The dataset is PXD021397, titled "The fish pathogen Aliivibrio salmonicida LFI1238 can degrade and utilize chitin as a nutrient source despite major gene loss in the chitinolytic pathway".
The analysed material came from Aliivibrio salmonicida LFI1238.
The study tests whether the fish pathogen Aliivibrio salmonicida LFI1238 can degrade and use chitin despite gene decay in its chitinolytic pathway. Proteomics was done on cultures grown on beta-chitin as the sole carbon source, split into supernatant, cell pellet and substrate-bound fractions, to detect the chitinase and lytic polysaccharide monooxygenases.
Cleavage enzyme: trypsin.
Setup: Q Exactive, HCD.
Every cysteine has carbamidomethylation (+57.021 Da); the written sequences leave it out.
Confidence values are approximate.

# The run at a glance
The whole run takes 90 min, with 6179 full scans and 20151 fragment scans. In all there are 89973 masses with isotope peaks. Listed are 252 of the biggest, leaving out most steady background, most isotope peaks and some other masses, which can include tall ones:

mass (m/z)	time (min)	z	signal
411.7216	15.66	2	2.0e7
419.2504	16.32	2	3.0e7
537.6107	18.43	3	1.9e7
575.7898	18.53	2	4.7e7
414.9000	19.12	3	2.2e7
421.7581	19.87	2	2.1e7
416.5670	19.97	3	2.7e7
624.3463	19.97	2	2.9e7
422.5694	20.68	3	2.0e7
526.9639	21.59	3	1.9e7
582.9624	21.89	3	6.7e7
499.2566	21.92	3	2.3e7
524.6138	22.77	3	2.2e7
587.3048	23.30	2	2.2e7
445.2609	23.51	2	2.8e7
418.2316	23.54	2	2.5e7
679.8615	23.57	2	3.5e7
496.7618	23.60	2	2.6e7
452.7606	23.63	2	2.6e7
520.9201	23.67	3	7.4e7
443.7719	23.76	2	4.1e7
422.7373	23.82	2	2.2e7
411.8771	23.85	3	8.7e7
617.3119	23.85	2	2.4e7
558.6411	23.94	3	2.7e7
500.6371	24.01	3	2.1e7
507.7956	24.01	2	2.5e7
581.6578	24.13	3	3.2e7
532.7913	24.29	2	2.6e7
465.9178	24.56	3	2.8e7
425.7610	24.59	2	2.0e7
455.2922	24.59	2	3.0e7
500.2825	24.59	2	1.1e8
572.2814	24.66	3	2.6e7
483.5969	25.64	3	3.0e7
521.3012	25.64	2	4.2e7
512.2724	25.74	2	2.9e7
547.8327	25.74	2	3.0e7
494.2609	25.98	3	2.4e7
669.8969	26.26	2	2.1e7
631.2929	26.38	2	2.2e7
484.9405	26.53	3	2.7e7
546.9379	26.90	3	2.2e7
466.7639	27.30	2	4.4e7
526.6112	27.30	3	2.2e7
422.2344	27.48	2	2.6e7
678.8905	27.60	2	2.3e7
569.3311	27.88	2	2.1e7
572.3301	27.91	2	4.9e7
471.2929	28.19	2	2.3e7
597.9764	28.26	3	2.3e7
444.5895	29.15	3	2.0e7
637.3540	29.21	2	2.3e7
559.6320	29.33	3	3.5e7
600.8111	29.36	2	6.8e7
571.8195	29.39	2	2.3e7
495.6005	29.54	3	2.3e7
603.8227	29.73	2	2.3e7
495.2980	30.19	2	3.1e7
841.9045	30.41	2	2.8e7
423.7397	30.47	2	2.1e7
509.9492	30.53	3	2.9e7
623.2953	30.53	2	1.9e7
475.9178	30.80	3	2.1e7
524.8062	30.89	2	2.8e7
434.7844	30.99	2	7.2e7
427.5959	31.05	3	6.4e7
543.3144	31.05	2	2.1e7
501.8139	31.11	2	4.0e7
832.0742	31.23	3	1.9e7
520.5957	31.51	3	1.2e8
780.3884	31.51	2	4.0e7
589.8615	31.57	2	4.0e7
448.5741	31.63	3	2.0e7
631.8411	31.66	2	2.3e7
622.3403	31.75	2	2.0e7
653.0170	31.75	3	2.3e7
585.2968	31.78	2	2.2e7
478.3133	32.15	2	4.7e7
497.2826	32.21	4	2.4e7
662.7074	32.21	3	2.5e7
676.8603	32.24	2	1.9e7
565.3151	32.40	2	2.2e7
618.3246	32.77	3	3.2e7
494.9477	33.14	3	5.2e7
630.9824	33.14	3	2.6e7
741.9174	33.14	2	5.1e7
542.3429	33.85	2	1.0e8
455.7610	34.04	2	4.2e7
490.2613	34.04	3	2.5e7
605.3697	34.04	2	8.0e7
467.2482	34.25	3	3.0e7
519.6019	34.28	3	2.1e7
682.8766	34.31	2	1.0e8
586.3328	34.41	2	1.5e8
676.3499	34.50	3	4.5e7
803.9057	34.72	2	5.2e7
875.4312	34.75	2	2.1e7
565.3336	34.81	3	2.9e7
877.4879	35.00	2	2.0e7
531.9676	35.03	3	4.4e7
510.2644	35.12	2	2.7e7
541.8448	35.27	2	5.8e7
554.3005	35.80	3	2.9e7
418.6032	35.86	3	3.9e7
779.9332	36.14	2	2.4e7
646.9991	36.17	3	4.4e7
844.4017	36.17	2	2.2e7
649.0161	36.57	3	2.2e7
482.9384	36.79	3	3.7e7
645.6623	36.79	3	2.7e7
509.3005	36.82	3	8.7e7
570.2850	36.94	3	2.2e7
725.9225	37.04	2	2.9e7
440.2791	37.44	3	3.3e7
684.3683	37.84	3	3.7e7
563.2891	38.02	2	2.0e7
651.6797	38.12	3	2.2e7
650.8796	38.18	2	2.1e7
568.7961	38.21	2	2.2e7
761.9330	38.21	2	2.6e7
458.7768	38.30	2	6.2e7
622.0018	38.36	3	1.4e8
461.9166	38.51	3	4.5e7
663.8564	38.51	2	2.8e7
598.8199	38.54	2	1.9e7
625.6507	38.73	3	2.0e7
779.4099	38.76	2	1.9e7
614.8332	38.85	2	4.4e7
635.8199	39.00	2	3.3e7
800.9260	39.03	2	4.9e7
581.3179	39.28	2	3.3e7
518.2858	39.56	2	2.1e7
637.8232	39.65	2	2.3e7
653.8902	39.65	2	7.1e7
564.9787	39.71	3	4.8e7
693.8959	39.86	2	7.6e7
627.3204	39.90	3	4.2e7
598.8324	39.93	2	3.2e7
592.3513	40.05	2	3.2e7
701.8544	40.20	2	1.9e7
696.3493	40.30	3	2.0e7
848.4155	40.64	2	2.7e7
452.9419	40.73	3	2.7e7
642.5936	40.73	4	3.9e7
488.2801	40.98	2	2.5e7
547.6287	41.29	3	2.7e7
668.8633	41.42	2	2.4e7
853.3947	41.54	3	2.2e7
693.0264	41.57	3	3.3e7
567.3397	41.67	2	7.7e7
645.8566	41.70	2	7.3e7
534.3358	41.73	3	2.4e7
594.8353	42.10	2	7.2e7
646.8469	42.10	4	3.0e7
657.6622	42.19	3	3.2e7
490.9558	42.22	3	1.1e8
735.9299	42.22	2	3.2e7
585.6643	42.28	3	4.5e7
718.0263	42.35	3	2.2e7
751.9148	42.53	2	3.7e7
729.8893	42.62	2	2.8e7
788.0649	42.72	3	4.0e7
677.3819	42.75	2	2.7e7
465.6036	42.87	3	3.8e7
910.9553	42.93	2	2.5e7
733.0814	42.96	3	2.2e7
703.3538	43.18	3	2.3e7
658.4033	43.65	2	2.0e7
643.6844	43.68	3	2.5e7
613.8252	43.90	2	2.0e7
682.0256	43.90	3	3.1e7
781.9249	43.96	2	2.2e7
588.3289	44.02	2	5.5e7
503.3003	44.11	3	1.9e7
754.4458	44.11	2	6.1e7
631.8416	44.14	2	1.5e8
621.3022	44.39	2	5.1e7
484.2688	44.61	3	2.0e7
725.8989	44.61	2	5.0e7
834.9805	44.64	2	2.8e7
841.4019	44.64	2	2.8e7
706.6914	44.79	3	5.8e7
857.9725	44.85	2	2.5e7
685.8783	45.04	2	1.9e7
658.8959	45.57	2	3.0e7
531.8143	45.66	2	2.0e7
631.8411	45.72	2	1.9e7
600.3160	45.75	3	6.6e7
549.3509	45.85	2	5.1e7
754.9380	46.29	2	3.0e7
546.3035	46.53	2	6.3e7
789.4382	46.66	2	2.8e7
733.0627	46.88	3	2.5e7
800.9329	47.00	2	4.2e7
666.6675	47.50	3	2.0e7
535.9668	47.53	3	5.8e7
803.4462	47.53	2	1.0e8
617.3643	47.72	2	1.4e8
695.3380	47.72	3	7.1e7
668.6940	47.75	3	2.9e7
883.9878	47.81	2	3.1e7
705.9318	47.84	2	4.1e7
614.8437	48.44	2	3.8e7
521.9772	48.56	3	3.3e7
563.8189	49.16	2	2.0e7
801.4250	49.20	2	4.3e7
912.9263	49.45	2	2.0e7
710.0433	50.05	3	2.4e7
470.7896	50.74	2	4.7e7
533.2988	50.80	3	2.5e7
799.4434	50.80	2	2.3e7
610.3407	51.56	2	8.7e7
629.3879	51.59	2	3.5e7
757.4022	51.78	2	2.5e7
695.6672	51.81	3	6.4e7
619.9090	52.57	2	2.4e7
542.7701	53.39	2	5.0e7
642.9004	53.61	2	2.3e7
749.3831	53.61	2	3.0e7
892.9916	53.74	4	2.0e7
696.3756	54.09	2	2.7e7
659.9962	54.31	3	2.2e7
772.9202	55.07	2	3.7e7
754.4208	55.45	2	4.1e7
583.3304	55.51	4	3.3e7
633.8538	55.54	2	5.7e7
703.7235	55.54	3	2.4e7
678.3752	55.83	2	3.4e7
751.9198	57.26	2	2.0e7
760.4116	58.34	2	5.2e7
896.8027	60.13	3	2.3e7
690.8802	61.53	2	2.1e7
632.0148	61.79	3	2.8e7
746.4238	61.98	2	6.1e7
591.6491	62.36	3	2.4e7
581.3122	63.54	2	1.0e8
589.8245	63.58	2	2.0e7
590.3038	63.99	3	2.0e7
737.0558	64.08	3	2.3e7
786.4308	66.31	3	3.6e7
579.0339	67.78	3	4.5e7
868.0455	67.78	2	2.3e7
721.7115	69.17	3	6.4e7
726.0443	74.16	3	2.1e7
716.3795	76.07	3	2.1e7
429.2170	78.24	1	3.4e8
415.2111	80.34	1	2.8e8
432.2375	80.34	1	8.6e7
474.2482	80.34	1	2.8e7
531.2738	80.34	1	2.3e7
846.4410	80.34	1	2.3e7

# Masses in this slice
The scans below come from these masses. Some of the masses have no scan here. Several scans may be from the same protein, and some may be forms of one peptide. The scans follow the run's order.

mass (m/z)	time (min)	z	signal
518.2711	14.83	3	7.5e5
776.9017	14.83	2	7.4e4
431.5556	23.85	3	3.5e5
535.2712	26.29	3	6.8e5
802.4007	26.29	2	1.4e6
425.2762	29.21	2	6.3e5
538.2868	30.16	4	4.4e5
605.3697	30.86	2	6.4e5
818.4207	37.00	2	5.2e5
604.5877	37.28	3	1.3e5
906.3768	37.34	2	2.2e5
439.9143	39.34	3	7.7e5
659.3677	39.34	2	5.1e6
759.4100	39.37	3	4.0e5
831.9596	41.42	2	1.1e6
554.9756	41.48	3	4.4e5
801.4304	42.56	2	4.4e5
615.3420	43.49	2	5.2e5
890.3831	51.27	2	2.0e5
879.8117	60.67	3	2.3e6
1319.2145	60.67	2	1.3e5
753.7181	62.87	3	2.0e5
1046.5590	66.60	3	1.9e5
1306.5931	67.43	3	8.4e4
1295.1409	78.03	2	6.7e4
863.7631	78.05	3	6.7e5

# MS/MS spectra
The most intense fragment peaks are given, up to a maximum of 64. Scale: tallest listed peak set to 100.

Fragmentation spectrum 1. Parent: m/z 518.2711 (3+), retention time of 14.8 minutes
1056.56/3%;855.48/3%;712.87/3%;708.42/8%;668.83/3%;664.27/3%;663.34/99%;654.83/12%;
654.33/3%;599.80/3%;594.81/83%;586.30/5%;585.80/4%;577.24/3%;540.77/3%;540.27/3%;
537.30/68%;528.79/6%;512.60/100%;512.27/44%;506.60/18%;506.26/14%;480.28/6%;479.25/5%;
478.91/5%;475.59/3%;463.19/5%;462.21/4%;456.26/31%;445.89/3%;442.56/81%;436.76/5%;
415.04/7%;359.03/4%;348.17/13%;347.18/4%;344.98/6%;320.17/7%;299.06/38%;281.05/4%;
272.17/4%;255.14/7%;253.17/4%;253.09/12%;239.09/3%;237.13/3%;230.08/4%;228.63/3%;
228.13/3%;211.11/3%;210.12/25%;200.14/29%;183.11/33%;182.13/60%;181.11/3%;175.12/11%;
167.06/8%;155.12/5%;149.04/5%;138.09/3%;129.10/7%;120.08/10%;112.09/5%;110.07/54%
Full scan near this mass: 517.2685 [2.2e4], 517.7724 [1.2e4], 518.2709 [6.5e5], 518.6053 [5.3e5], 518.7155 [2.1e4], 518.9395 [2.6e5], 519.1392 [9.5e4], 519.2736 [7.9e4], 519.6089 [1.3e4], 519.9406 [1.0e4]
Suggested sequence: QVHDNSFLRPSPR
ID confidence: almost certain
Other contenders: none
Protein: Cell shape-determining protein MreB (mreB, B6EM87)
Annotation:
mz,ion
175.12,y(1)
272.17,y(2)
456.26,y(4)
228.63,y(4)^2+
436.76,y(7)^2+
480.28,y(8)^2+
537.30,y(9)^2+
594.81,y(10)^2+
663.34,y(11)^2+
442.56,y(11)^3+
712.87,y(12)^2+
475.59,y(12)^3+
228.13,b(2)
255.14,y(2)-17
708.42,y(6)-17
855.48,y(7)-17
1056.56,y(9)-17
528.79,y(9)-17^2+
585.80,y(10)-18^2+
586.30,y(10)-17^2+
654.33,y(11)-18^2+
654.83,y(11)-17^2+
210.12,b(2)-18
211.11,b(2)-17
347.18,b(3)-18
348.17,b(3)-17
462.21,b(4)-18
463.19,b(4)-17
577.24,b(5)-17
664.27,b(6)-17
540.27,b(9)-18^2+
540.77,b(9)-17^2+
200.14,a(2)
512.27,precursor-18^3+
512.60,precursor-17^3+
230.08,int(DN)
237.13,int(VH)
253.09,int(HD)
110.07,imm H
112.09,imm R-17
120.08,imm F

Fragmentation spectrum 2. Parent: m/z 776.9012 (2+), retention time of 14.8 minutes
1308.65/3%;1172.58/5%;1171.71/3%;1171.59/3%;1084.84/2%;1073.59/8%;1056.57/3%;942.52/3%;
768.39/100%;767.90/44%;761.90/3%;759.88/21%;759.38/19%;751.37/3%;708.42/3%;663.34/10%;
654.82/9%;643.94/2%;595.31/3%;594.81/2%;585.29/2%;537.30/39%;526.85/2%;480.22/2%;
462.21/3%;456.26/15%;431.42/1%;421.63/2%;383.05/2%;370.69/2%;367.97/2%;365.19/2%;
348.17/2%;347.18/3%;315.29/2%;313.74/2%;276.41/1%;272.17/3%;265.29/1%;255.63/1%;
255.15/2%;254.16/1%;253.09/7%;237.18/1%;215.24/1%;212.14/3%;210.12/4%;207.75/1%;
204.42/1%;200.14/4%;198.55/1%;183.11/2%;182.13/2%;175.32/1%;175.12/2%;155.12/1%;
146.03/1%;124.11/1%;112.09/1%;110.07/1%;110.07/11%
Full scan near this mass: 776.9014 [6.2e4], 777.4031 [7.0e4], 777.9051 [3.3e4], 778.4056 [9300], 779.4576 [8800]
The same neutral mass as scan 1, at another charge and at about the same time. The peaks in common include scan 1's y(1), y(2), y(4), y(9)^2+, y(10)^2+ and y(11)^2+.
Suggested sequence: QVHDNSFLRPSPR
ID confidence: almost certain
Other contenders: none
Protein: Cell shape-determining protein MreB (mreB, B6EM87)
Annotation:
mz,ion
175.12,y(1)
272.17,y(2)
456.26,y(4)
1073.59,y(9)
537.30,y(9)^2+
594.81,y(10)^2+
663.34,y(11)^2+
365.19,b(3)
480.22,b(4)
254.16,y(2)-18
255.15,y(2)-17
708.42,y(6)-17
942.52,y(8)-17
1056.57,y(9)-17
1171.59,y(10)-17
1308.65,y(11)-17
654.82,y(11)-17^2+
210.12,b(2)-18
347.18,b(3)-18
348.17,b(3)-17
462.21,b(4)-18
200.14,a(2)
767.90,precursor-18^2+
768.39,precursor-17^2+
253.09,int(HD)
110.07,imm H
112.09,imm R-17
595.31,y(10)^2+ isotope

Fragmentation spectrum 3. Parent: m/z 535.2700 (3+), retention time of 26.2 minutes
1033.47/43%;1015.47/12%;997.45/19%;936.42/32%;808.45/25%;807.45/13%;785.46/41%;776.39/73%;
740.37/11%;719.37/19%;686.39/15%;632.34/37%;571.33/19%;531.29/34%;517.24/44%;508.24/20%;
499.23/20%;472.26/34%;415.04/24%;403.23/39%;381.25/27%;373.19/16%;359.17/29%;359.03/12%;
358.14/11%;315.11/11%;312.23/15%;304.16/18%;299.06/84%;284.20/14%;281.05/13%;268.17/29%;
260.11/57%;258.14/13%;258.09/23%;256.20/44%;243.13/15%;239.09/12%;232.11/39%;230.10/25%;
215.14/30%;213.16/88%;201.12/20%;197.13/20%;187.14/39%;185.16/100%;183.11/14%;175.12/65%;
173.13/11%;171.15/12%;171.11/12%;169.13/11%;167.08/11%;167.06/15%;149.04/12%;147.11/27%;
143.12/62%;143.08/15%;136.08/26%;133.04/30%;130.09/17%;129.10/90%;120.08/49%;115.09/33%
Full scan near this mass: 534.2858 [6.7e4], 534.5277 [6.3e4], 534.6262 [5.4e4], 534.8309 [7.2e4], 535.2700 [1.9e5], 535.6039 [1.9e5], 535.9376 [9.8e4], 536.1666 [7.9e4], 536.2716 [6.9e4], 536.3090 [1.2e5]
Suggested sequence: VLVCVPCGSTQVER
ID confidence: almost certain
Other contenders: none
Protein: Cell shape-determining protein MreB (mreB, B6EM87)
Annotation:
mz,ion
175.12,y(1)
304.16,y(2)
403.23,y(3)
531.29,y(4)
632.34,y(5)
719.37,y(6)
776.39,y(7)
936.42,y(8)
1033.47,y(9)
517.24,y(9)^2+
213.16,b(2)
312.23,b(3)
472.26,b(4)
571.33,b(5)
1015.47,y(9)-18
508.24,y(9)-18^2+
185.16,a(2)
315.11,int(PCG)
359.17,int(VCV)
373.19,int(LVC)
133.04,imm C(cam)

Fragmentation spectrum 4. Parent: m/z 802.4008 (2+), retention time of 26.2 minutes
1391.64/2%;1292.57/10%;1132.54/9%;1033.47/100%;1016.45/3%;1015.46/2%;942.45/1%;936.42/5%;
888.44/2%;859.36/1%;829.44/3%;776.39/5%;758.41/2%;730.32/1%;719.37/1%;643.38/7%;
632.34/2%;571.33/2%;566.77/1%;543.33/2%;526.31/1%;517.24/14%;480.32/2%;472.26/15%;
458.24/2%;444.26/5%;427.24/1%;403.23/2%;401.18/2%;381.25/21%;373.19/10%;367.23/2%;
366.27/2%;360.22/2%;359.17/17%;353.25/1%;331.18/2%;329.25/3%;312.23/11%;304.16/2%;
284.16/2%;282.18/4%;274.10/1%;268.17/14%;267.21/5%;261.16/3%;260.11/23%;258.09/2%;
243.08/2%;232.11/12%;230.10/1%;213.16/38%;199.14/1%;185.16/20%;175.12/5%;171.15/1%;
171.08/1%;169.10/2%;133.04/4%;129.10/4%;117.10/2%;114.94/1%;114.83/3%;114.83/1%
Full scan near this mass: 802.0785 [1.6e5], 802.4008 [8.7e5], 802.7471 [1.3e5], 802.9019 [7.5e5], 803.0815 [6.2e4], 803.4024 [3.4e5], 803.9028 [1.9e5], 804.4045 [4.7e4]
The same neutral mass as scan 3, in a different charge state and at about the same time. Shared peaks include that scan's y(2), y(3), y(5), y(6), y(7), y(8), y(9) and y(9)^2+.
Suggested sequence: VLVCVPCGSTQVER
ID confidence: almost certain
Other contenders: none
Protein: Cell shape-determining protein MreB (mreB, B6EM87)
Annotation:
mz,ion
175.12,y(1)
304.16,y(2)
403.23,y(3)
632.34,y(5)
719.37,y(6)
776.39,y(7)
936.42,y(8)
1033.47,y(9)
517.24,y(9)^2+
1132.54,y(10)
566.77,y(10)^2+
1292.57,y(11)
1391.64,y(12)
213.16,b(2)
312.23,b(3)
472.26,b(4)
571.33,b(5)
1015.46,y(9)-18
1016.45,y(9)-17
185.16,a(2)
444.26,a(4)
543.33,a(5)
230.10,int(PC-28)
232.11,int(VC-28)
258.09,int(PC)
260.11,int(VC)
359.17,int(VCV)
373.19,int(LVC)
133.04,imm C(cam)

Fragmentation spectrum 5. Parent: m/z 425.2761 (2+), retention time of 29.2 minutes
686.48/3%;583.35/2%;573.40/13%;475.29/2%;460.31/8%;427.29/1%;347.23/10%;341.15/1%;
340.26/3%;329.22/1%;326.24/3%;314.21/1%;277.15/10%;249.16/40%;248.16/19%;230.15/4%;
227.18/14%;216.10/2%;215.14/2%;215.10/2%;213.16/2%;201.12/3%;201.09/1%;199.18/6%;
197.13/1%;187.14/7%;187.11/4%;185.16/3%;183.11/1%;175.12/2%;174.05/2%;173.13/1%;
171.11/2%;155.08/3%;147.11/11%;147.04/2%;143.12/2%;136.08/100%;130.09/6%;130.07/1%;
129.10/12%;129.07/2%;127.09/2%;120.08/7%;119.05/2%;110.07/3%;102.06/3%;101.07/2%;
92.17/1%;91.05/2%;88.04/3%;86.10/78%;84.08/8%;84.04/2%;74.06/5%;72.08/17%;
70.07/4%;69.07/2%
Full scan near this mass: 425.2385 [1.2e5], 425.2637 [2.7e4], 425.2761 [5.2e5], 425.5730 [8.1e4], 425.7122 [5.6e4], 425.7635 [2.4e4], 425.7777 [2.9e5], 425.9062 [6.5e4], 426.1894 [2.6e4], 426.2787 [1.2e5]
Suggested sequence: YLILVTK
ID confidence: almost certain
Other contenders: none
Protein: Acetyltransferase (VSAL_I1419, B6EKT1)
Annotation:
mz,ion
147.11,y(1)
248.16,y(2)
347.23,y(3)
460.31,y(4)
573.40,y(5)
686.48,y(6)
277.15,b(2)
129.10,y(1)-18
130.09,y(1)-17
230.15,y(2)-18
329.22,y(3)-18
249.16,a(2)
173.13,int(VT-28)
183.11,int(VT-18)
185.16,int(LV-28)
199.18,int(LI-28)
201.12,int(VT)
213.16,int(LV)
227.18,int(LI)
314.21,int(LVT)
326.24,int(ILV)
340.26,int(LIL)
427.29,int(ILVT)
72.08,imm V
74.06,imm T
84.08,imm K-17
86.10,imm L/I
136.08,imm Y

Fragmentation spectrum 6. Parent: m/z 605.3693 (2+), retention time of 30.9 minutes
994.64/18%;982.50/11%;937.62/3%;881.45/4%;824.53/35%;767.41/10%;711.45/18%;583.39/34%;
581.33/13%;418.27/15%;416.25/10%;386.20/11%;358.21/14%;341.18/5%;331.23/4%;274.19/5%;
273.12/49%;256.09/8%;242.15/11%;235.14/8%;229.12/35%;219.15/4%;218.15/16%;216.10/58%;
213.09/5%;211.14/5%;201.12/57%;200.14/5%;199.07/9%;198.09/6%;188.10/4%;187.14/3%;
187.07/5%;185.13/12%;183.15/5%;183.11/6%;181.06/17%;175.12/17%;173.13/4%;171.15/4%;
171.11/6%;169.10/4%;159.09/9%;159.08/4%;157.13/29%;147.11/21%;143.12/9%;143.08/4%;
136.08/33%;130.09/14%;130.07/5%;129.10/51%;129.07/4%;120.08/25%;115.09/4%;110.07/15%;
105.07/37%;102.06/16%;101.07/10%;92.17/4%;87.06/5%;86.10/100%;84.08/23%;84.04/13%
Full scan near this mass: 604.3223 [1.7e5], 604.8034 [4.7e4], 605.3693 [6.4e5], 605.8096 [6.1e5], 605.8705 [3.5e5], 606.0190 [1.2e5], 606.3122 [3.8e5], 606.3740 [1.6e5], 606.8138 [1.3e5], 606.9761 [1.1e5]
Suggested sequence: SQGIIQPIVVR
ID confidence: almost certain
Other contenders: none
Protein: Probable chromosome-partitioning protein ParB (VSAL_I3067, B6EHU5)
Annotation:
mz,ion
175.12,y(1)
274.19,y(2)
583.39,y(5)
711.45,y(6)
824.53,y(7)
937.62,y(8)
994.64,y(9)
216.10,b(2)
273.12,b(3)
386.20,b(4)
198.09,b(2)-18
199.07,b(2)-17
256.09,b(3)-17
188.10,a(2)
358.21,a(4)
84.04,imm Q-17
86.10,imm L/I
101.07,imm Q
Probably mixed in: VETNWYSLAK [z=2] - y(1) 147.11, y(2) 218.15, b(2) 229.12, y(3) 331.23, y(4) 418.27, y(5) 581.33, y(6) 767.41, y(7) 881.45, y(8) 982.50

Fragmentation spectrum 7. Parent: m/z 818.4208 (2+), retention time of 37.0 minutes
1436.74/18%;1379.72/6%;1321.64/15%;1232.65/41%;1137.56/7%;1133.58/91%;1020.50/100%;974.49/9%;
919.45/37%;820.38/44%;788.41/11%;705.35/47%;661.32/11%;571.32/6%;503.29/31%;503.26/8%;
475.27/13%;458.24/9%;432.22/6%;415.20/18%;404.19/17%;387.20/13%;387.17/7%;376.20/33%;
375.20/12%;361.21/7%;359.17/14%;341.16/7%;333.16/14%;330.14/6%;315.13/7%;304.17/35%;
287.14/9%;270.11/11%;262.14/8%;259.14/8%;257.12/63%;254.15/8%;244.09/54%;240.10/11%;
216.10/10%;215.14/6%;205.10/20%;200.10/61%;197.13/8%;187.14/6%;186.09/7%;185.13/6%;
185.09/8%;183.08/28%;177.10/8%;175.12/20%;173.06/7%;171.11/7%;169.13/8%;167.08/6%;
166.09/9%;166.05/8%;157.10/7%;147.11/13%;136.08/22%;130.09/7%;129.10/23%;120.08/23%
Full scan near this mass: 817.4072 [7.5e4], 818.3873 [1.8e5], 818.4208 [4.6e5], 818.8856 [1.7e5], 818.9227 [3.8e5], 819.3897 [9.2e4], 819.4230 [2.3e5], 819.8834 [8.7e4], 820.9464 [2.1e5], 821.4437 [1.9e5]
Suggested sequence: AQGFVITVDSDNTLR
ID confidence: almost certain
Other contenders: none
Protein: Lipoprotein (VSAL_I0946, B6EIC0)
Annotation:
mz,ion
175.12,y(1)
503.29,y(4)
705.35,y(6)
820.38,y(7)
919.45,y(8)
1020.50,y(9)
1133.58,y(10)
1232.65,y(11)
1379.72,y(12)
1436.74,y(13)
200.10,b(2)
257.12,b(3)
404.19,b(4)
503.26,b(5)
183.08,b(2)-17
240.10,b(3)-17
387.17,b(4)-17
376.20,a(4)
475.27,a(5)
177.10,int(GF-28)
186.09,int(QG)
187.14,int(IT-28)
197.13,int(IT-18)
205.10,int(GF)
215.14,int(IT)
216.10,int(NT)
304.17,int(GFV)
333.16,int(QGF)
432.22,int(QGFV)
120.08,imm F

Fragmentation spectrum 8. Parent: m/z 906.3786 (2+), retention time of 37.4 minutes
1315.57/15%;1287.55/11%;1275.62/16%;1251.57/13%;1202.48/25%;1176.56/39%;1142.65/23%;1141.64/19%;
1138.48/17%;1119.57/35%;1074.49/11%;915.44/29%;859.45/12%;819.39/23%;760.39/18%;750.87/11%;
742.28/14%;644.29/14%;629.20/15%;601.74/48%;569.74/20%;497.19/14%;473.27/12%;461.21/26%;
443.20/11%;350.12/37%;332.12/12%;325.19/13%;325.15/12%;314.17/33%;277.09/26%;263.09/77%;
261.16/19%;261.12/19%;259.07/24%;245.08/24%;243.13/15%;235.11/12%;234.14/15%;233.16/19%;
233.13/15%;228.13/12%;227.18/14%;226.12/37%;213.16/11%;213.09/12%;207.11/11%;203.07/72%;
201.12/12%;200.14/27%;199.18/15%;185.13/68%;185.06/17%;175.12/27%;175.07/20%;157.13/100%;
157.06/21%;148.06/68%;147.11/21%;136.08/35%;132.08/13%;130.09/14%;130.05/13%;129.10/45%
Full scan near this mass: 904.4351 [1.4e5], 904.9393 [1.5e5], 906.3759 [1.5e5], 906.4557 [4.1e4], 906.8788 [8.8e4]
Suggested sequence: ALEM(ox)IDM(ox)HGGDLFSDE
ID confidence: almost certain
Other contenders: none
Protein: Cell shape-determining protein MreB (mreB, B6EM87)
Annotation:
mz,ion
148.06,y(1)
263.09,y(2)
350.12,y(3)
497.19,y(4)
185.13,b(2)
314.17,b(3)
461.21,b(4)
1202.48,b(11)
601.74,b(11)^2+
1315.57,b(12)
130.05,y(1)-18
245.08,y(2)-18
1287.55,y(12)-64
443.20,b(4)-18
1138.48,b(11)-64
1251.57,b(12)-64
157.13,a(2)

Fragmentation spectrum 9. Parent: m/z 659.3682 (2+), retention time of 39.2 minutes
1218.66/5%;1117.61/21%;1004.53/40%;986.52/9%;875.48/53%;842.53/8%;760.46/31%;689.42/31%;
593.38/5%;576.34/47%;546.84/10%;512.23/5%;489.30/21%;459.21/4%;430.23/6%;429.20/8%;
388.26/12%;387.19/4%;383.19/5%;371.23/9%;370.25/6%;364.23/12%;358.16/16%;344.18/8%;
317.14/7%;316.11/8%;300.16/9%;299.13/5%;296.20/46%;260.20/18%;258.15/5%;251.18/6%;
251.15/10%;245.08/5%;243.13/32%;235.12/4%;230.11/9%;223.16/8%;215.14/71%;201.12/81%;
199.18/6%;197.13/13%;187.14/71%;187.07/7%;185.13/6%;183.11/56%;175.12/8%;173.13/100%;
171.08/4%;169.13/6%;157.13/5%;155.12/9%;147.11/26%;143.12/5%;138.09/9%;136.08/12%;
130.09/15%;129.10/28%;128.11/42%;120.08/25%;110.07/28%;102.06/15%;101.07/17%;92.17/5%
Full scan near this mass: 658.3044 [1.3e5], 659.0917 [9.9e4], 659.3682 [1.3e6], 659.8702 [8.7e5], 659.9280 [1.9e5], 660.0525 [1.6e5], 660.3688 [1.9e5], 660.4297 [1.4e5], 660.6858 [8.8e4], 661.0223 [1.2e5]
Suggested sequence: VTLEDALSTQLK
ID confidence: almost certain
Other contenders: none
Protein: Lipoprotein (VSAL_I0946, B6EIC0)
Annotation:
mz,ion
147.11,y(1)
260.20,y(2)
388.26,y(3)
489.30,y(4)
576.34,y(5)
689.42,y(6)
760.46,y(7)
875.48,y(8)
1004.53,y(9)
1117.61,y(10)
1218.66,y(11)
201.12,b(2)
129.10,y(1)-18
130.09,y(1)-17
370.25,y(3)-18
371.23,y(3)-17
986.52,y(9)-18
183.11,b(2)-18
296.20,b(3)-18
173.13,a(2)
157.13,int(AL-28)
185.13,int(AL)
187.07,int(DA)
187.14,int(TL-28)
197.13,int(TL-18)
215.14,int(TL)
230.11,int(TQ)
243.13,int(LE)
245.08,int(ED)
299.13,int(STQ-18)
300.16,int(DAL)
316.11,int(EDA)
317.14,int(STQ)
344.18,int(TLE)
358.16,int(LED)
387.19,int(DALS)
429.20,int(LEDA)
430.23,int(LSTQ)
459.21,int(TLED)
101.07,imm Q
102.06,imm E

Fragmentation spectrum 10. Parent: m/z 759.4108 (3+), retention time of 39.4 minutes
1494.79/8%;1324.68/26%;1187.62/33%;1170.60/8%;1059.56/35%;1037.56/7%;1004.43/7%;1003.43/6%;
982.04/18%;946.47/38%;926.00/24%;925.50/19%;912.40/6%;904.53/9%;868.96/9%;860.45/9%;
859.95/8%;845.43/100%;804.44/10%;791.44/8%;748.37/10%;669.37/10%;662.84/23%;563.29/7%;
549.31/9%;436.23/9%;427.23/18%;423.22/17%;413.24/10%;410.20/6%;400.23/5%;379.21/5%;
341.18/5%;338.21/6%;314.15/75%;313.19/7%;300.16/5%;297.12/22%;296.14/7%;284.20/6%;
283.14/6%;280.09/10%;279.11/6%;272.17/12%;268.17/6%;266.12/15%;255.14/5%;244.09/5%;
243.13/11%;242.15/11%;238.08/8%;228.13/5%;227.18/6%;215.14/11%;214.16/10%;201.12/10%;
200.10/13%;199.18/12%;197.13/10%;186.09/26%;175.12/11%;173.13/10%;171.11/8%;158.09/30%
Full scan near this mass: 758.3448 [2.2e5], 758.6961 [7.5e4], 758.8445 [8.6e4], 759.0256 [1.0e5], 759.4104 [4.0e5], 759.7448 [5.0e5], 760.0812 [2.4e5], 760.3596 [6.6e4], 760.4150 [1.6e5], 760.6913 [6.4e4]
Suggested sequence: NAQLIELGIHQLTPGQYQPR
ID confidence: almost certain
Other contenders: none
Protein: Probable chromosome-partitioning protein ParB (VSAL_I3067, B6EHU5)
Annotation:
mz,ion
175.12,y(1)
272.17,y(2)
400.23,y(3)
563.29,y(4)
748.37,y(6)
845.43,y(7)
423.22,y(7)^2+
946.47,y(8)
1059.56,y(9)
1187.62,y(10)
1324.68,y(11)
662.84,y(11)^2+
1494.79,y(13)
804.44,y(14)^2+
868.96,y(15)^2+
925.50,y(16)^2+
982.04,y(17)^2+
186.09,b(2)
314.15,b(3)
427.23,b(4)
255.14,y(2)-17
1170.60,y(10)-17
859.95,y(15)-18^2+
1037.56,y(18)-17^2+
296.14,b(3)-18
297.12,b(3)-17
410.20,b(4)-17
158.09,a(2)
171.11,int(LG)
197.13,int(LT-18)
199.18,int(LI-28)
200.10,int(AQ)
214.16,int(QL-28)
215.14,int(LT)
227.18,int(LI)
242.15,int(QL)
243.13,int(IE)
266.12,int(HQ)
283.14,int(PGQ)
284.20,int(LGI)
300.16,int(ELG)
313.19,int(AQL)
379.21,int(IHQ)
413.24,int(IELG)
436.23,int(GIHQ)
860.45,y(15)-18^2+ isotope
926.00,y(16)^2+ isotope

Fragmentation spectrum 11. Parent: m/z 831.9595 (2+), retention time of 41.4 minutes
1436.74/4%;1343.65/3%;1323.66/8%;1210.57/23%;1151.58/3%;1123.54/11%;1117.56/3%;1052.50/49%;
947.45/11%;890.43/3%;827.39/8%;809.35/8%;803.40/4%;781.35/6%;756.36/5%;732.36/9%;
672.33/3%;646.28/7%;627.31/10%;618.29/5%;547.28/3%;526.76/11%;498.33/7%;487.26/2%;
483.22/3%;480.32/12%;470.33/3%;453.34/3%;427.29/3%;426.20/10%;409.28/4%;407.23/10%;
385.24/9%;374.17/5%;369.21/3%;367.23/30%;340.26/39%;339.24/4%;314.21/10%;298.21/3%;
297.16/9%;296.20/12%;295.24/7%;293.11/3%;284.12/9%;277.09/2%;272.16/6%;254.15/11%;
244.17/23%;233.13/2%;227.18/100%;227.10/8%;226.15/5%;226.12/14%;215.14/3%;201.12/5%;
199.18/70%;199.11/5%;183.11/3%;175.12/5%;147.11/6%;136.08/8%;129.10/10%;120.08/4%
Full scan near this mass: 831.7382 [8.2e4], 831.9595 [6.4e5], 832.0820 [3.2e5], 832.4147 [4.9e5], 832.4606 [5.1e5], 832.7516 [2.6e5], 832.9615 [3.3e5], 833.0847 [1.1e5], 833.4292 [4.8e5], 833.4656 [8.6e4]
Suggested sequence: LILLSAPQAEGYYPK
ID confidence: almost certain
Other contenders: none
Protein: Acetyltransferase (VSAL_I1419, B6EKT1)
Annotation:
mz,ion
147.11,y(1)
244.17,y(2)
407.23,y(3)
627.31,y(5)
756.36,y(6)
827.39,y(7)
1052.50,y(9)
526.76,y(9)^2+
1123.54,y(10)
1210.57,y(11)
1323.66,y(12)
1436.74,y(13)
227.18,b(2)
340.26,b(3)
453.34,b(4)
129.10,y(1)-18
226.15,y(2)-18
199.18,a(2)
183.11,int(LS-18)
201.12,int(LS)
226.12,int(PQ)
254.15,int(LSA-18)
272.16,int(LSA)
296.20,int(LLS-18)
297.16,int(APQ)
314.21,int(LLS)
369.21,int(LSAP)
385.24,int(LLSA)
426.20,int(PQAE)
427.29,int(ILLS)
483.22,int(PQAEG)
646.28,int(PQAEGY)
136.08,imm Y

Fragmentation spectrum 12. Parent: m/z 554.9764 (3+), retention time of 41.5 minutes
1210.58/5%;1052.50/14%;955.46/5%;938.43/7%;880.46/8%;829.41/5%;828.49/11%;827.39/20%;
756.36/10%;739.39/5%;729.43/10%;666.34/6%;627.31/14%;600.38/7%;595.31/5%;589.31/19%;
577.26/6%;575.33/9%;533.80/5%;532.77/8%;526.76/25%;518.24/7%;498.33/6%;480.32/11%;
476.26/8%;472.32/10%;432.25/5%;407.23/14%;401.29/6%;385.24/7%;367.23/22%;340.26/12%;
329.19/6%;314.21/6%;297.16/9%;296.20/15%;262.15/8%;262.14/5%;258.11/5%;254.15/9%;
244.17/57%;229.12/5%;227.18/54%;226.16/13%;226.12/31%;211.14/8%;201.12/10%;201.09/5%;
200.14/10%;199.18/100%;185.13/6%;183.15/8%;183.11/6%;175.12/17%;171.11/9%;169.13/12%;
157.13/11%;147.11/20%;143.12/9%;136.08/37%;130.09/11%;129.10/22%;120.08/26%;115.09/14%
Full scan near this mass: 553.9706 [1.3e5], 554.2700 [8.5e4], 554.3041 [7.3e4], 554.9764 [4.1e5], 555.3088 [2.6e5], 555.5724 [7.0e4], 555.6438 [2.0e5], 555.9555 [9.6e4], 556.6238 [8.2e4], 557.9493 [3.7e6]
The same neutral mass as scan 11, in a different charge state and at about the same time. Shared peaks include that scan's y(2), y(3), y(5), y(6), y(7), y(9), y(9)^2+ and y(11).
Suggested sequence: LILLSAPQAEGYYPK
ID confidence: almost certain
Other contenders: none
Protein: Acetyltransferase (VSAL_I1419, B6EKT1)
Annotation:
mz,ion
147.11,y(1)
244.17,y(2)
407.23,y(3)
627.31,y(5)
756.36,y(6)
827.39,y(7)
955.46,y(8)
1052.50,y(9)
526.76,y(9)^2+
1210.58,y(11)
227.18,b(2)
340.26,b(3)
129.10,y(1)-18
130.09,y(1)-17
226.16,y(2)-18
938.43,y(8)-17
518.24,y(9)-17^2+
199.18,a(2)
183.11,int(LS-18)
201.09,int(AE)
201.12,int(LS)
226.12,int(PQ)
258.11,int(AEG)
296.20,int(LLS-18)
297.16,int(APQ)
314.21,int(LLS)
385.24,int(LLSA)
136.08,imm Y

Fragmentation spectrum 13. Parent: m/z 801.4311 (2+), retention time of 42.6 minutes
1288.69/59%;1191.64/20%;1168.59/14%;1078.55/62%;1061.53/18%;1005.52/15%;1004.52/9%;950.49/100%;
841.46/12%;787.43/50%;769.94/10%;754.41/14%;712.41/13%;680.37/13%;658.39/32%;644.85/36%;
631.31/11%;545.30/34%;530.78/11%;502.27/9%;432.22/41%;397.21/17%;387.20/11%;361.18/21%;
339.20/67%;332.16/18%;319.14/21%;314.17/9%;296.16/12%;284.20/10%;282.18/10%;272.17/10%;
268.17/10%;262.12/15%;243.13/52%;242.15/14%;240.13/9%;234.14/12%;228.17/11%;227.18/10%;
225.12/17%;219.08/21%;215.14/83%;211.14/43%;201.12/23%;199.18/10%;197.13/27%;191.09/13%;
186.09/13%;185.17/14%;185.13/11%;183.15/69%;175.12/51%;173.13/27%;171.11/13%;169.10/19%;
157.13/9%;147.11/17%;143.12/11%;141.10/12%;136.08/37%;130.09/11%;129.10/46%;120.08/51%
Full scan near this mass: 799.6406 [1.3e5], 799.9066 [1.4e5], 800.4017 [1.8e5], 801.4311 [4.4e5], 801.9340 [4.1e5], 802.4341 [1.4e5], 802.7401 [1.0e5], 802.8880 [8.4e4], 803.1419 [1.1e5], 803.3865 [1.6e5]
Suggested sequence: EIAPLQYEIIAGER
ID confidence: almost certain
Other contenders: none
Protein: Probable chromosome-partitioning protein ParB (VSAL_I3067, B6EHU5)
Annotation:
mz,ion
175.12,y(1)
361.18,y(3)
432.22,y(4)
545.30,y(5)
658.39,y(6)
787.43,y(7)
950.49,y(8)
1078.55,y(9)
1191.64,y(10)
1288.69,y(11)
644.85,y(11)^2+
680.37,y(12)^2+
243.13,b(2)
314.17,b(3)
1061.53,y(9)-17
530.78,y(9)-18^2+
225.12,b(2)-18
296.16,b(3)-18
215.14,a(2)
141.10,int(AP-28)
157.13,int(IA-28)
169.10,int(AP)
183.15,int(PL-28)
185.13,int(IA)
199.18,int(II-28)
211.14,int(PL)
227.18,int(II)
242.15,int(LQ)
282.18,int(IAP)
339.20,int(PLQ)
502.27,int(PLQY)
631.31,int(PLQYE)
136.08,imm Y

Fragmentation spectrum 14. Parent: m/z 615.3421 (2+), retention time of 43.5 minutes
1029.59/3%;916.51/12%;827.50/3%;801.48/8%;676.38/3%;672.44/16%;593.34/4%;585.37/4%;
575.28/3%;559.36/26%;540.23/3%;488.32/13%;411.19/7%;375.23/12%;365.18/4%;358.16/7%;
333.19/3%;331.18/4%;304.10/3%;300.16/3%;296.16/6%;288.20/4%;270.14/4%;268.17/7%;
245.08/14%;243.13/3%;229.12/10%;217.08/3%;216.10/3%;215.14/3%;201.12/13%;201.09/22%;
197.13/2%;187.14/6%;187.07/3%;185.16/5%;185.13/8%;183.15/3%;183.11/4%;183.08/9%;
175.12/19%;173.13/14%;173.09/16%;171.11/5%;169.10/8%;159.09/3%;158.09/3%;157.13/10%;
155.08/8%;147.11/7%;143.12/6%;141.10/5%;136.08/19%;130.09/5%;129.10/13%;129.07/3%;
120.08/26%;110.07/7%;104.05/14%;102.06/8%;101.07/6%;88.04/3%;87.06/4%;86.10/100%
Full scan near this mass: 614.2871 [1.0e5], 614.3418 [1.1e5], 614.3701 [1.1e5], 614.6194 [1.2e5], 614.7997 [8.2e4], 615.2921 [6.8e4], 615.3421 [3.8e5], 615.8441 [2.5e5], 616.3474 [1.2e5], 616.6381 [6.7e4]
Suggested sequence: EALDELALSIR
ID confidence: almost certain
Other contenders: none
Protein: Probable chromosome-partitioning protein ParB (VSAL_I3067, B6EHU5)
Annotation:
mz,ion
175.12,y(1)
288.20,y(2)
375.23,y(3)
488.32,y(4)
559.36,y(5)
672.44,y(6)
801.48,y(7)
916.51,y(8)
1029.59,y(9)
201.09,b(2)
158.09,y(1)-17
183.08,b(2)-18
296.16,b(3)-18
411.19,b(4)-18
540.23,b(5)-18
102.06,a(1)
173.09,a(2)
157.13,int(AL-28)
173.13,int(LS-28)
183.11,int(LS-18)
185.13,int(AL)
201.12,int(LS)
215.14,int(EL-28)
217.08,int(DE-28)
229.12,int(LD)
243.13,int(EL)
245.08,int(DE)
300.16,int(ALD)
358.16,int(LDE)
86.10,imm L/I
88.04,imm D

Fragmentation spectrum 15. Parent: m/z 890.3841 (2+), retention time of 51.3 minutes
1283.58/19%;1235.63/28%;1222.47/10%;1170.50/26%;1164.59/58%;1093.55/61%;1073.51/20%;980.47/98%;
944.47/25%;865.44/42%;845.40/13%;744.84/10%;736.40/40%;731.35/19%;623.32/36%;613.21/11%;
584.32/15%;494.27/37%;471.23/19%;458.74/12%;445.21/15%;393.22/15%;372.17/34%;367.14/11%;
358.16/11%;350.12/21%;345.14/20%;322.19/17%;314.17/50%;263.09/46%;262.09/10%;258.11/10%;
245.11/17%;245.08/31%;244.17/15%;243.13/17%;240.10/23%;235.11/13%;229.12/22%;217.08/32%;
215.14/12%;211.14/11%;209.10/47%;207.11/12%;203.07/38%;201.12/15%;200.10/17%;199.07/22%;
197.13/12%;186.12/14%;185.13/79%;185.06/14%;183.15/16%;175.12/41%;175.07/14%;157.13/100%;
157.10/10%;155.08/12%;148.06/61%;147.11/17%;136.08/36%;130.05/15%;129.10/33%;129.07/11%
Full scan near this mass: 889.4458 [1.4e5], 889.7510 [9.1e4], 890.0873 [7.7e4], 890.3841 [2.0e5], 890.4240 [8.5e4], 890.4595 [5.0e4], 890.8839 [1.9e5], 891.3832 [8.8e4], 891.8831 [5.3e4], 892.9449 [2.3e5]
Relative to scan 8, this peptide measures about 31.99 Da lighter. The peaks in common include scan 8's b(2), b(3), y(1), y(2) and y(3). Moved by the same mass: scan 8's b(11) to 1170.50, b(12) to 1283.58.
Suggested sequence: ALEMIDMHGGDLFSDE
ID confidence: almost certain
Other contenders: none
Protein: Cell shape-determining protein MreB (mreB, B6EM87)
Annotation:
mz,ion
148.06,y(1)
263.09,y(2)
350.12,y(3)
1222.47,y(11)
185.13,b(2)
314.17,b(3)
445.21,b(4)
1170.50,b(11)
1283.58,b(12)
130.05,y(1)-18
245.08,y(2)-18
157.13,a(2)
367.14,int(HGGD)

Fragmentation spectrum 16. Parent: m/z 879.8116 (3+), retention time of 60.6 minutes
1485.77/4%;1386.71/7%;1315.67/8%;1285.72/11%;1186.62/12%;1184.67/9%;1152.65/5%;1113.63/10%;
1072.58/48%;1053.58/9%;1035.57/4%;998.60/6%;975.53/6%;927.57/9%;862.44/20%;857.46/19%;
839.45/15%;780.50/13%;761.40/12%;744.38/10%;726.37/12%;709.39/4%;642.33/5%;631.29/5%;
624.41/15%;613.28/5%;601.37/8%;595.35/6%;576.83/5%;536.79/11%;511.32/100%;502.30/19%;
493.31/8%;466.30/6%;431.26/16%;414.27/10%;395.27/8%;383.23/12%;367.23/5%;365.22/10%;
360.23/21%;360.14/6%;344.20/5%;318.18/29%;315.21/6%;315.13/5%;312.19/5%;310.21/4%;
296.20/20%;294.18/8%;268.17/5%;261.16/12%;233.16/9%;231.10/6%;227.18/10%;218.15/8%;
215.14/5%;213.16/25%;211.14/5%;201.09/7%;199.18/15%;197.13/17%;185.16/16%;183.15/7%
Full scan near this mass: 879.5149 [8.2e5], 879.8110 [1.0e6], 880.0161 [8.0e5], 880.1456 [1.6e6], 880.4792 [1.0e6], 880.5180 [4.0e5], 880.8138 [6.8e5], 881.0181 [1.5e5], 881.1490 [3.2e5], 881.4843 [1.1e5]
Suggested sequence: LLTEETGIPVVVAENPLTCVALGGGK
ID confidence: almost certain
Other contenders: none
Protein: Cell shape-determining protein MreB (mreB, B6EM87)
Annotation:
mz,ion
261.16,y(3)
318.18,y(4)
431.26,y(5)
502.30,y(6)
601.37,y(7)
761.40,y(8)
862.44,y(9)
975.53,y(10)
1072.58,y(11)
536.79,y(11)^2+
1186.62,y(12)
1315.67,y(13)
1386.71,y(14)
1485.77,y(15)
227.18,b(2)
744.38,b(7)
857.46,b(8)
1053.58,b(10)
1152.65,b(11)
310.21,b(3)-18
726.37,b(7)-18
839.45,b(8)-18
1035.57,b(10)-18
199.18,a(2)
183.15,int(IP-28)
197.13,int(PV)
201.09,int(AE)
211.14,int(IP)
215.14,int(LT)
231.10,int(TE)
268.17,int(GIP)
294.18,int(PLT-18)
296.20,int(PVV)
312.19,int(PLT)
315.13,int(AEN)
360.14,int(TEE)
367.23,int(GIPV)
395.27,int(PVVV)
466.30,int(PVVVA)
595.35,int(PVVVAE)
642.33,int(PLTCVA)
Probably mixed in: VIFLTADAFGVLPPVAK [z=2] - b(2) 213.16, y(2) 218.15, b(3) 360.23, y(4) 414.27, y(5) 511.32, y(6) 624.41, y(8) 780.50, y(9) 927.57, y(10) 998.60, y(11) 1113.63, y(12) 1184.67, y(13) 1285.72

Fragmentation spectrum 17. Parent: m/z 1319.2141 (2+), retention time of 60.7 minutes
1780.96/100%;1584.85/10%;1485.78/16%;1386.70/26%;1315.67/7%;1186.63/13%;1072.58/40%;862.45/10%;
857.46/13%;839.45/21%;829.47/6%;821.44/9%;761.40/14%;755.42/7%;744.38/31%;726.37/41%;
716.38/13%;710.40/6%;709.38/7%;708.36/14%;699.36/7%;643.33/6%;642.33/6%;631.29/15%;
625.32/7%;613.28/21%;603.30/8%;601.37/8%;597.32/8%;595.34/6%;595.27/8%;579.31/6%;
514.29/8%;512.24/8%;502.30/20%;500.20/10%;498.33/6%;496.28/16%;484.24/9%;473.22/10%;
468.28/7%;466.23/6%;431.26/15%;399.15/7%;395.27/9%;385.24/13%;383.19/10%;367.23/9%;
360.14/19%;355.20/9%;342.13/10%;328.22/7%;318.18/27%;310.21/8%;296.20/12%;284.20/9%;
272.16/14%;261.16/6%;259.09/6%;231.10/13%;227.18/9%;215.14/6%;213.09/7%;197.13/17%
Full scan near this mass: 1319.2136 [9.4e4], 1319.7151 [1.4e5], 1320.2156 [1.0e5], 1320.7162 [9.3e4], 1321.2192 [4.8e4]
Same neutral mass as scan 16, in a different charge state and at about the same time. The peaks in common include scan 16's y(7), y(8), y(9), y(11), y(12), y(13), y(14) and y(15).
Suggested sequence: LLTEETGIPVVVAENPLTCVALGGGK
ID confidence: highly likely
Other contenders: none
Protein: Cell shape-determining protein MreB (mreB, B6EM87)
Annotation:
mz,ion
261.16,y(3)
318.18,y(4)
431.26,y(5)
502.30,y(6)
601.37,y(7)
761.40,y(8)
862.45,y(9)
1072.58,y(11)
1186.63,y(12)
1315.67,y(13)
1386.70,y(14)
1485.78,y(15)
1584.85,y(16)
1780.96,y(18)
227.18,b(2)
328.22,b(3)
744.38,b(7)
857.46,b(8)
310.21,b(3)-18
726.37,b(7)-18
839.45,b(8)-18
716.38,a(7)
829.47,a(8)
197.13,int(PV)
213.09,int(TE-18)
215.14,int(LT)
231.10,int(TE)
259.09,int(EE)
272.16,int(TGI)
284.20,int(VAL)
296.20,int(PVV)
342.13,int(TEE-18)
360.14,int(TEE)
367.23,int(GIPV)
395.27,int(PVVV)
473.22,int(LTEE)
595.34,int(PVVVAE)
642.33,int(PLTCVA)

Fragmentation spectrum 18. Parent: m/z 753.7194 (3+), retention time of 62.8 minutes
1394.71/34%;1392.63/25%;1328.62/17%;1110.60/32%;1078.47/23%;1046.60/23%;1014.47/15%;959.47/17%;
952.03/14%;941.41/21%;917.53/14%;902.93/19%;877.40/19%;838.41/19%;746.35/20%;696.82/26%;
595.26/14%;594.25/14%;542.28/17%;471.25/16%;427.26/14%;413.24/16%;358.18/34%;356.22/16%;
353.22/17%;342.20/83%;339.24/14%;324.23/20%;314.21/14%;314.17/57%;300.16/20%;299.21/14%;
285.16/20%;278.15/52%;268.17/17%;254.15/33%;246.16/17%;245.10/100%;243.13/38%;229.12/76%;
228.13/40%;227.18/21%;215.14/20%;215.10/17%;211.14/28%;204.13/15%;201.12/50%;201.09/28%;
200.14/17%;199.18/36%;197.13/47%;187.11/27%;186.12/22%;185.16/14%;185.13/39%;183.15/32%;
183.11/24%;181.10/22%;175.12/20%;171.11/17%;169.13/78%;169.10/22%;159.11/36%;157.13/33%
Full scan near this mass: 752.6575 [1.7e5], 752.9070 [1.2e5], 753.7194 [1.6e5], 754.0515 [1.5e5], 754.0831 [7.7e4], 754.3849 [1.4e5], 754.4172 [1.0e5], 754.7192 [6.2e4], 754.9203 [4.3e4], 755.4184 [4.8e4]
Suggested sequence: LDIIEALVSVQHSLM(ox)SNDMK
ID confidence: almost certain
Other contenders: none
Protein: Lipoprotein (VSAL_I0946, B6EIC0)
Annotation:
mz,ion
278.15,y(2)
594.25,y(5)
941.41,y(8)
1078.47,y(9)
1392.63,y(12)
696.82,y(12)^2+
746.35,y(13)^2+
838.41,y(15)^2+
902.93,y(16)^2+
959.47,y(17)^2+
229.12,b(2)
342.20,b(3)
877.40,y(8)-64
1014.47,y(9)-64
201.12,a(2)
314.21,a(3)
314.17,int(IEA)
356.22,int(IIE)
413.24,int(EALV)
427.26,int(IIEA)
471.25,int(DIIE)

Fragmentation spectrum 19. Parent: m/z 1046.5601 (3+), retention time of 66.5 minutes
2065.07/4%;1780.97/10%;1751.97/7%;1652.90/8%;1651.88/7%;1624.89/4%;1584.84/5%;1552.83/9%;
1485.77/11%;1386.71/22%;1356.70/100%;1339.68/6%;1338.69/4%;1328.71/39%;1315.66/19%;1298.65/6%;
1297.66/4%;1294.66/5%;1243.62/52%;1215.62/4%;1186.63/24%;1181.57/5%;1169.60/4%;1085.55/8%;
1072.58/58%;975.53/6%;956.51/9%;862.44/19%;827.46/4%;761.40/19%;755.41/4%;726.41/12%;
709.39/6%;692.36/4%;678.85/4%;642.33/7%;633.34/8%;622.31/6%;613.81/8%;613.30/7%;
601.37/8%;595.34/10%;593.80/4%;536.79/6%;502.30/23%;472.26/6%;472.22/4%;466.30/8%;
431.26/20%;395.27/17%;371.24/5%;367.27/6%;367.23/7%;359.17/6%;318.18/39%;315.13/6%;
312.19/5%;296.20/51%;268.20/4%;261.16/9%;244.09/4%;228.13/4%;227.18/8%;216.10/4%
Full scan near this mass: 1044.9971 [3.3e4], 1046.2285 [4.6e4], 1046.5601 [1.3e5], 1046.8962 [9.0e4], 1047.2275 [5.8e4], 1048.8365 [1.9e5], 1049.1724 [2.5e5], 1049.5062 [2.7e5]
Suggested sequence: DLDRLLTEETGIPVVVAENPLTCVALGGGK as its M+1 isotope
ID confidence: almost certain
Other contenders: none
Protein: Cell shape-determining protein MreB (mreB, B6EM87)
Annotation:
mz,ion
261.16,y(3)
318.18,y(4)
431.26,y(5)
502.30,y(6)
601.37,y(7)
761.40,y(8)
862.44,y(9)
975.53,y(10)
1072.58,y(11)
536.79,y(11)^2+
1186.63,y(12)
1315.66,y(13)
1386.71,y(14)
1485.77,y(15)
1584.84,y(16)
1780.97,y(18)
726.41,b(6)
827.46,b(7)
956.51,b(8)
1085.55,b(9)
593.80,b(10)^2+
1243.62,b(11)
622.31,b(11)^2+
1356.70,b(12)
678.85,b(12)^2+
1552.83,b(14)
1651.88,b(15)
2065.07,b(19)
1169.60,y(12)-17
1297.66,y(13)-18
1298.65,y(13)-17
709.39,b(6)-17
613.30,b(11)-18^2+
1338.69,b(12)-18
1339.68,b(12)-17
1215.62,a(11)
1328.71,a(12)
216.10,int(EN-28)
227.18,int(LL)
228.13,int(LGG)
244.09,int(EN)
296.20,int(PVV)
312.19,int(PLT)
315.13,int(AEN)
367.23,int(GIPV)
395.27,int(PVVV)
466.30,int(PVVVA)
472.22,int(PLTC)
595.34,int(PVVVAE)
642.33,int(PLTCVA)
613.81,b(11)-18^2+ isotope

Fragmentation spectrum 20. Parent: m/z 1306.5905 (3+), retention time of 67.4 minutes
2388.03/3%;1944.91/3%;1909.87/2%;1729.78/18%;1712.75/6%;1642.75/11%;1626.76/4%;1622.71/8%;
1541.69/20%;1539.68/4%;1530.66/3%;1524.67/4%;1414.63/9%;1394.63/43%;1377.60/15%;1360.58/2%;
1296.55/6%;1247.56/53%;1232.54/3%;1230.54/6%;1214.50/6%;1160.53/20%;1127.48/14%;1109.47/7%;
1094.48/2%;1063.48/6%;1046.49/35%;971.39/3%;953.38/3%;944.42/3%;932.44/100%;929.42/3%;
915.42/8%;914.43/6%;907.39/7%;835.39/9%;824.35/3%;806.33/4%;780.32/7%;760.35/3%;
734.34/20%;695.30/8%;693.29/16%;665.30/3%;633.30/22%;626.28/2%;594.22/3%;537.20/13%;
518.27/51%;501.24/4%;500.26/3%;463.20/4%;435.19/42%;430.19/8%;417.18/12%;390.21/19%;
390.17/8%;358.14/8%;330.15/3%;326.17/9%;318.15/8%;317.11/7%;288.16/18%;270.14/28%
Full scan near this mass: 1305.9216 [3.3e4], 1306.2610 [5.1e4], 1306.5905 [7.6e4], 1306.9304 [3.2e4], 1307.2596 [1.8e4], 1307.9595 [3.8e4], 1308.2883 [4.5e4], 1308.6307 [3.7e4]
Suggested sequence: unidentified

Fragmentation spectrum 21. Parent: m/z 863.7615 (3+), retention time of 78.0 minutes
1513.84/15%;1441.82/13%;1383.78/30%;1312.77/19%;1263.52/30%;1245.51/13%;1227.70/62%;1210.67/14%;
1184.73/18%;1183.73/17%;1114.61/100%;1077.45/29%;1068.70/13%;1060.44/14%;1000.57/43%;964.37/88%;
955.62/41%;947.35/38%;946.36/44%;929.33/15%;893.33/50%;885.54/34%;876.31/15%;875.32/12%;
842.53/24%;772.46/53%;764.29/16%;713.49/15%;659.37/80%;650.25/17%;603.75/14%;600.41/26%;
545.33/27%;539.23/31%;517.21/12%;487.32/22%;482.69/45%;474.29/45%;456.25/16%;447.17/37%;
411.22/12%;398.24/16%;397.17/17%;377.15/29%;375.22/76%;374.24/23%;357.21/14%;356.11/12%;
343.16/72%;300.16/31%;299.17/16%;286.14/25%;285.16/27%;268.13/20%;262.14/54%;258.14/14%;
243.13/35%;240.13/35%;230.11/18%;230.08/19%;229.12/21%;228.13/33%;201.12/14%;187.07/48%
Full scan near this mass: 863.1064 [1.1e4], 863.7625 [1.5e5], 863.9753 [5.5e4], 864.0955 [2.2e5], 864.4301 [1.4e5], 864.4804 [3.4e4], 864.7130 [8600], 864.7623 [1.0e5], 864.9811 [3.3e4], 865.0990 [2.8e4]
Suggested sequence: TGAM(ox)SADNEAIEGVLNDLINAVLDK
ID confidence: almost certain
Other contenders: none
Protein: Lipoprotein (VSAL_I0946, B6EIC0)
Annotation:
mz,ion
262.14,y(2)
375.22,y(3)
474.29,y(4)
545.33,y(5)
659.37,y(6)
772.46,y(7)
885.54,y(8)
1000.57,y(9)
1114.61,y(10)
1227.70,y(11)
1383.78,y(13)
230.11,b(3)
377.15,b(4)
650.25,b(7)
764.29,b(8)
893.33,b(9)
964.37,b(10)
1077.45,b(11)
1263.52,b(13)
357.21,y(3)-18
1210.67,y(11)-17
517.21,b(6)-18
875.32,b(9)-18
946.36,b(10)-18
947.35,b(10)-17
1245.51,b(13)-18
187.07,int(AD)
201.12,int(DL-28)
228.13,int(LN)
229.12,int(DL)
230.08,int(DN)
243.13,int(IE)
268.13,int(EGV-18)
285.16,int(NAV)
286.14,int(EGV)
299.17,int(INA)
300.16,int(IEG)
343.16,int(LND)
398.24,int(INAV)
456.25,int(LNDL)

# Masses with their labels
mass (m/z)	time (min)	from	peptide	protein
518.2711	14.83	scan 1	QVHDNSFLRPSPR	mreB
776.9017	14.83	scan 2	QVHDNSFLRPSPR	mreB
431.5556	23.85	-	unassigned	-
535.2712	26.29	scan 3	VLVCVPCGSTQVER	mreB
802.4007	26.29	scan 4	VLVCVPCGSTQVER	mreB
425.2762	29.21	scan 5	YLILVTK	Acetyltransferase (B6EKT1)
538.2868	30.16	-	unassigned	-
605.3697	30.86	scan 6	SQGIIQPIVVR	Probable chromosome-partitioning protein ParB (B6EHU5)
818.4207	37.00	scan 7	AQGFVITVDSDNTLR	Lipoprotein (B6EIC0)
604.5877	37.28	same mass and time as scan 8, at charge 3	ALEM(ox)IDM(ox)HGGDLFSDE	mreB
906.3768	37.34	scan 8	ALEM(ox)IDM(ox)HGGDLFSDE	mreB
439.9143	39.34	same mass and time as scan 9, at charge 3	VTLEDALSTQLK	Lipoprotein (B6EIC0)
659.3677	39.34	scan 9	VTLEDALSTQLK	Lipoprotein (B6EIC0)
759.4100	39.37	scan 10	NAQLIELGIHQLTPGQYQPR	Probable chromosome-partitioning protein ParB (B6EHU5)
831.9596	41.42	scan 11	LILLSAPQAEGYYPK	Acetyltransferase (B6EKT1)
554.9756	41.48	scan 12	LILLSAPQAEGYYPK	Acetyltransferase (B6EKT1)
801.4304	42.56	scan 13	EIAPLQYEIIAGER	Probable chromosome-partitioning protein ParB (B6EHU5)
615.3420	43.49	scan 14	EALDELALSIR	Probable chromosome-partitioning protein ParB (B6EHU5)
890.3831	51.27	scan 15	ALEMIDMHGGDLFSDE	mreB
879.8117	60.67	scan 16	LLTEETGIPVVVAENPLTCVALGGGK	mreB
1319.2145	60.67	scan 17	LLTEETGIPVVVAENPLTCVALGGGK	mreB
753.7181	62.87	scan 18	LDIIEALVSVQHSLM(ox)SNDMK	Lipoprotein (B6EIC0)
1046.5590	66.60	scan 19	DLDRLLTEETGIPVVVAENPLTCVALGGGK as its M+1 isotope	mreB
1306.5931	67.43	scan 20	unassigned	-
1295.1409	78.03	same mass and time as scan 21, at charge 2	TGAM(ox)SADNEAIEGVLNDLINAVLDK	Lipoprotein (B6EIC0)
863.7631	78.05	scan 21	TGAM(ox)SADNEAIEGVLNDLINAVLDK	Lipoprotein (B6EIC0)

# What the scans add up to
- Scans 1, 2, 3, 4, 8, 15, 16, 17 and 19: 5 peptides of Cell shape-determining protein MreB (mreB, B6EM87). These scans cover residues 97-123 and 302-347 of its 347 residues.
- Scans 5, 11 and 12: 2 peptides of Acetyltransferase (VSAL_I1419, B6EKT1). These scans cover residues 89-95 and 104-118 of its 139 residues.
- Scans 6, 10, 13 and 14: 4 peptides of Probable chromosome-partitioning protein ParB (VSAL_I3067, B6EHU5). These scans cover residues 37-56 and 62-97 of its 294 residues.
- Scans 7, 9, 18 and 21: 4 peptides of Lipoprotein (VSAL_I0946, B6EIC0). These scans cover residues 77-123 and 150-174 of its 189 residues.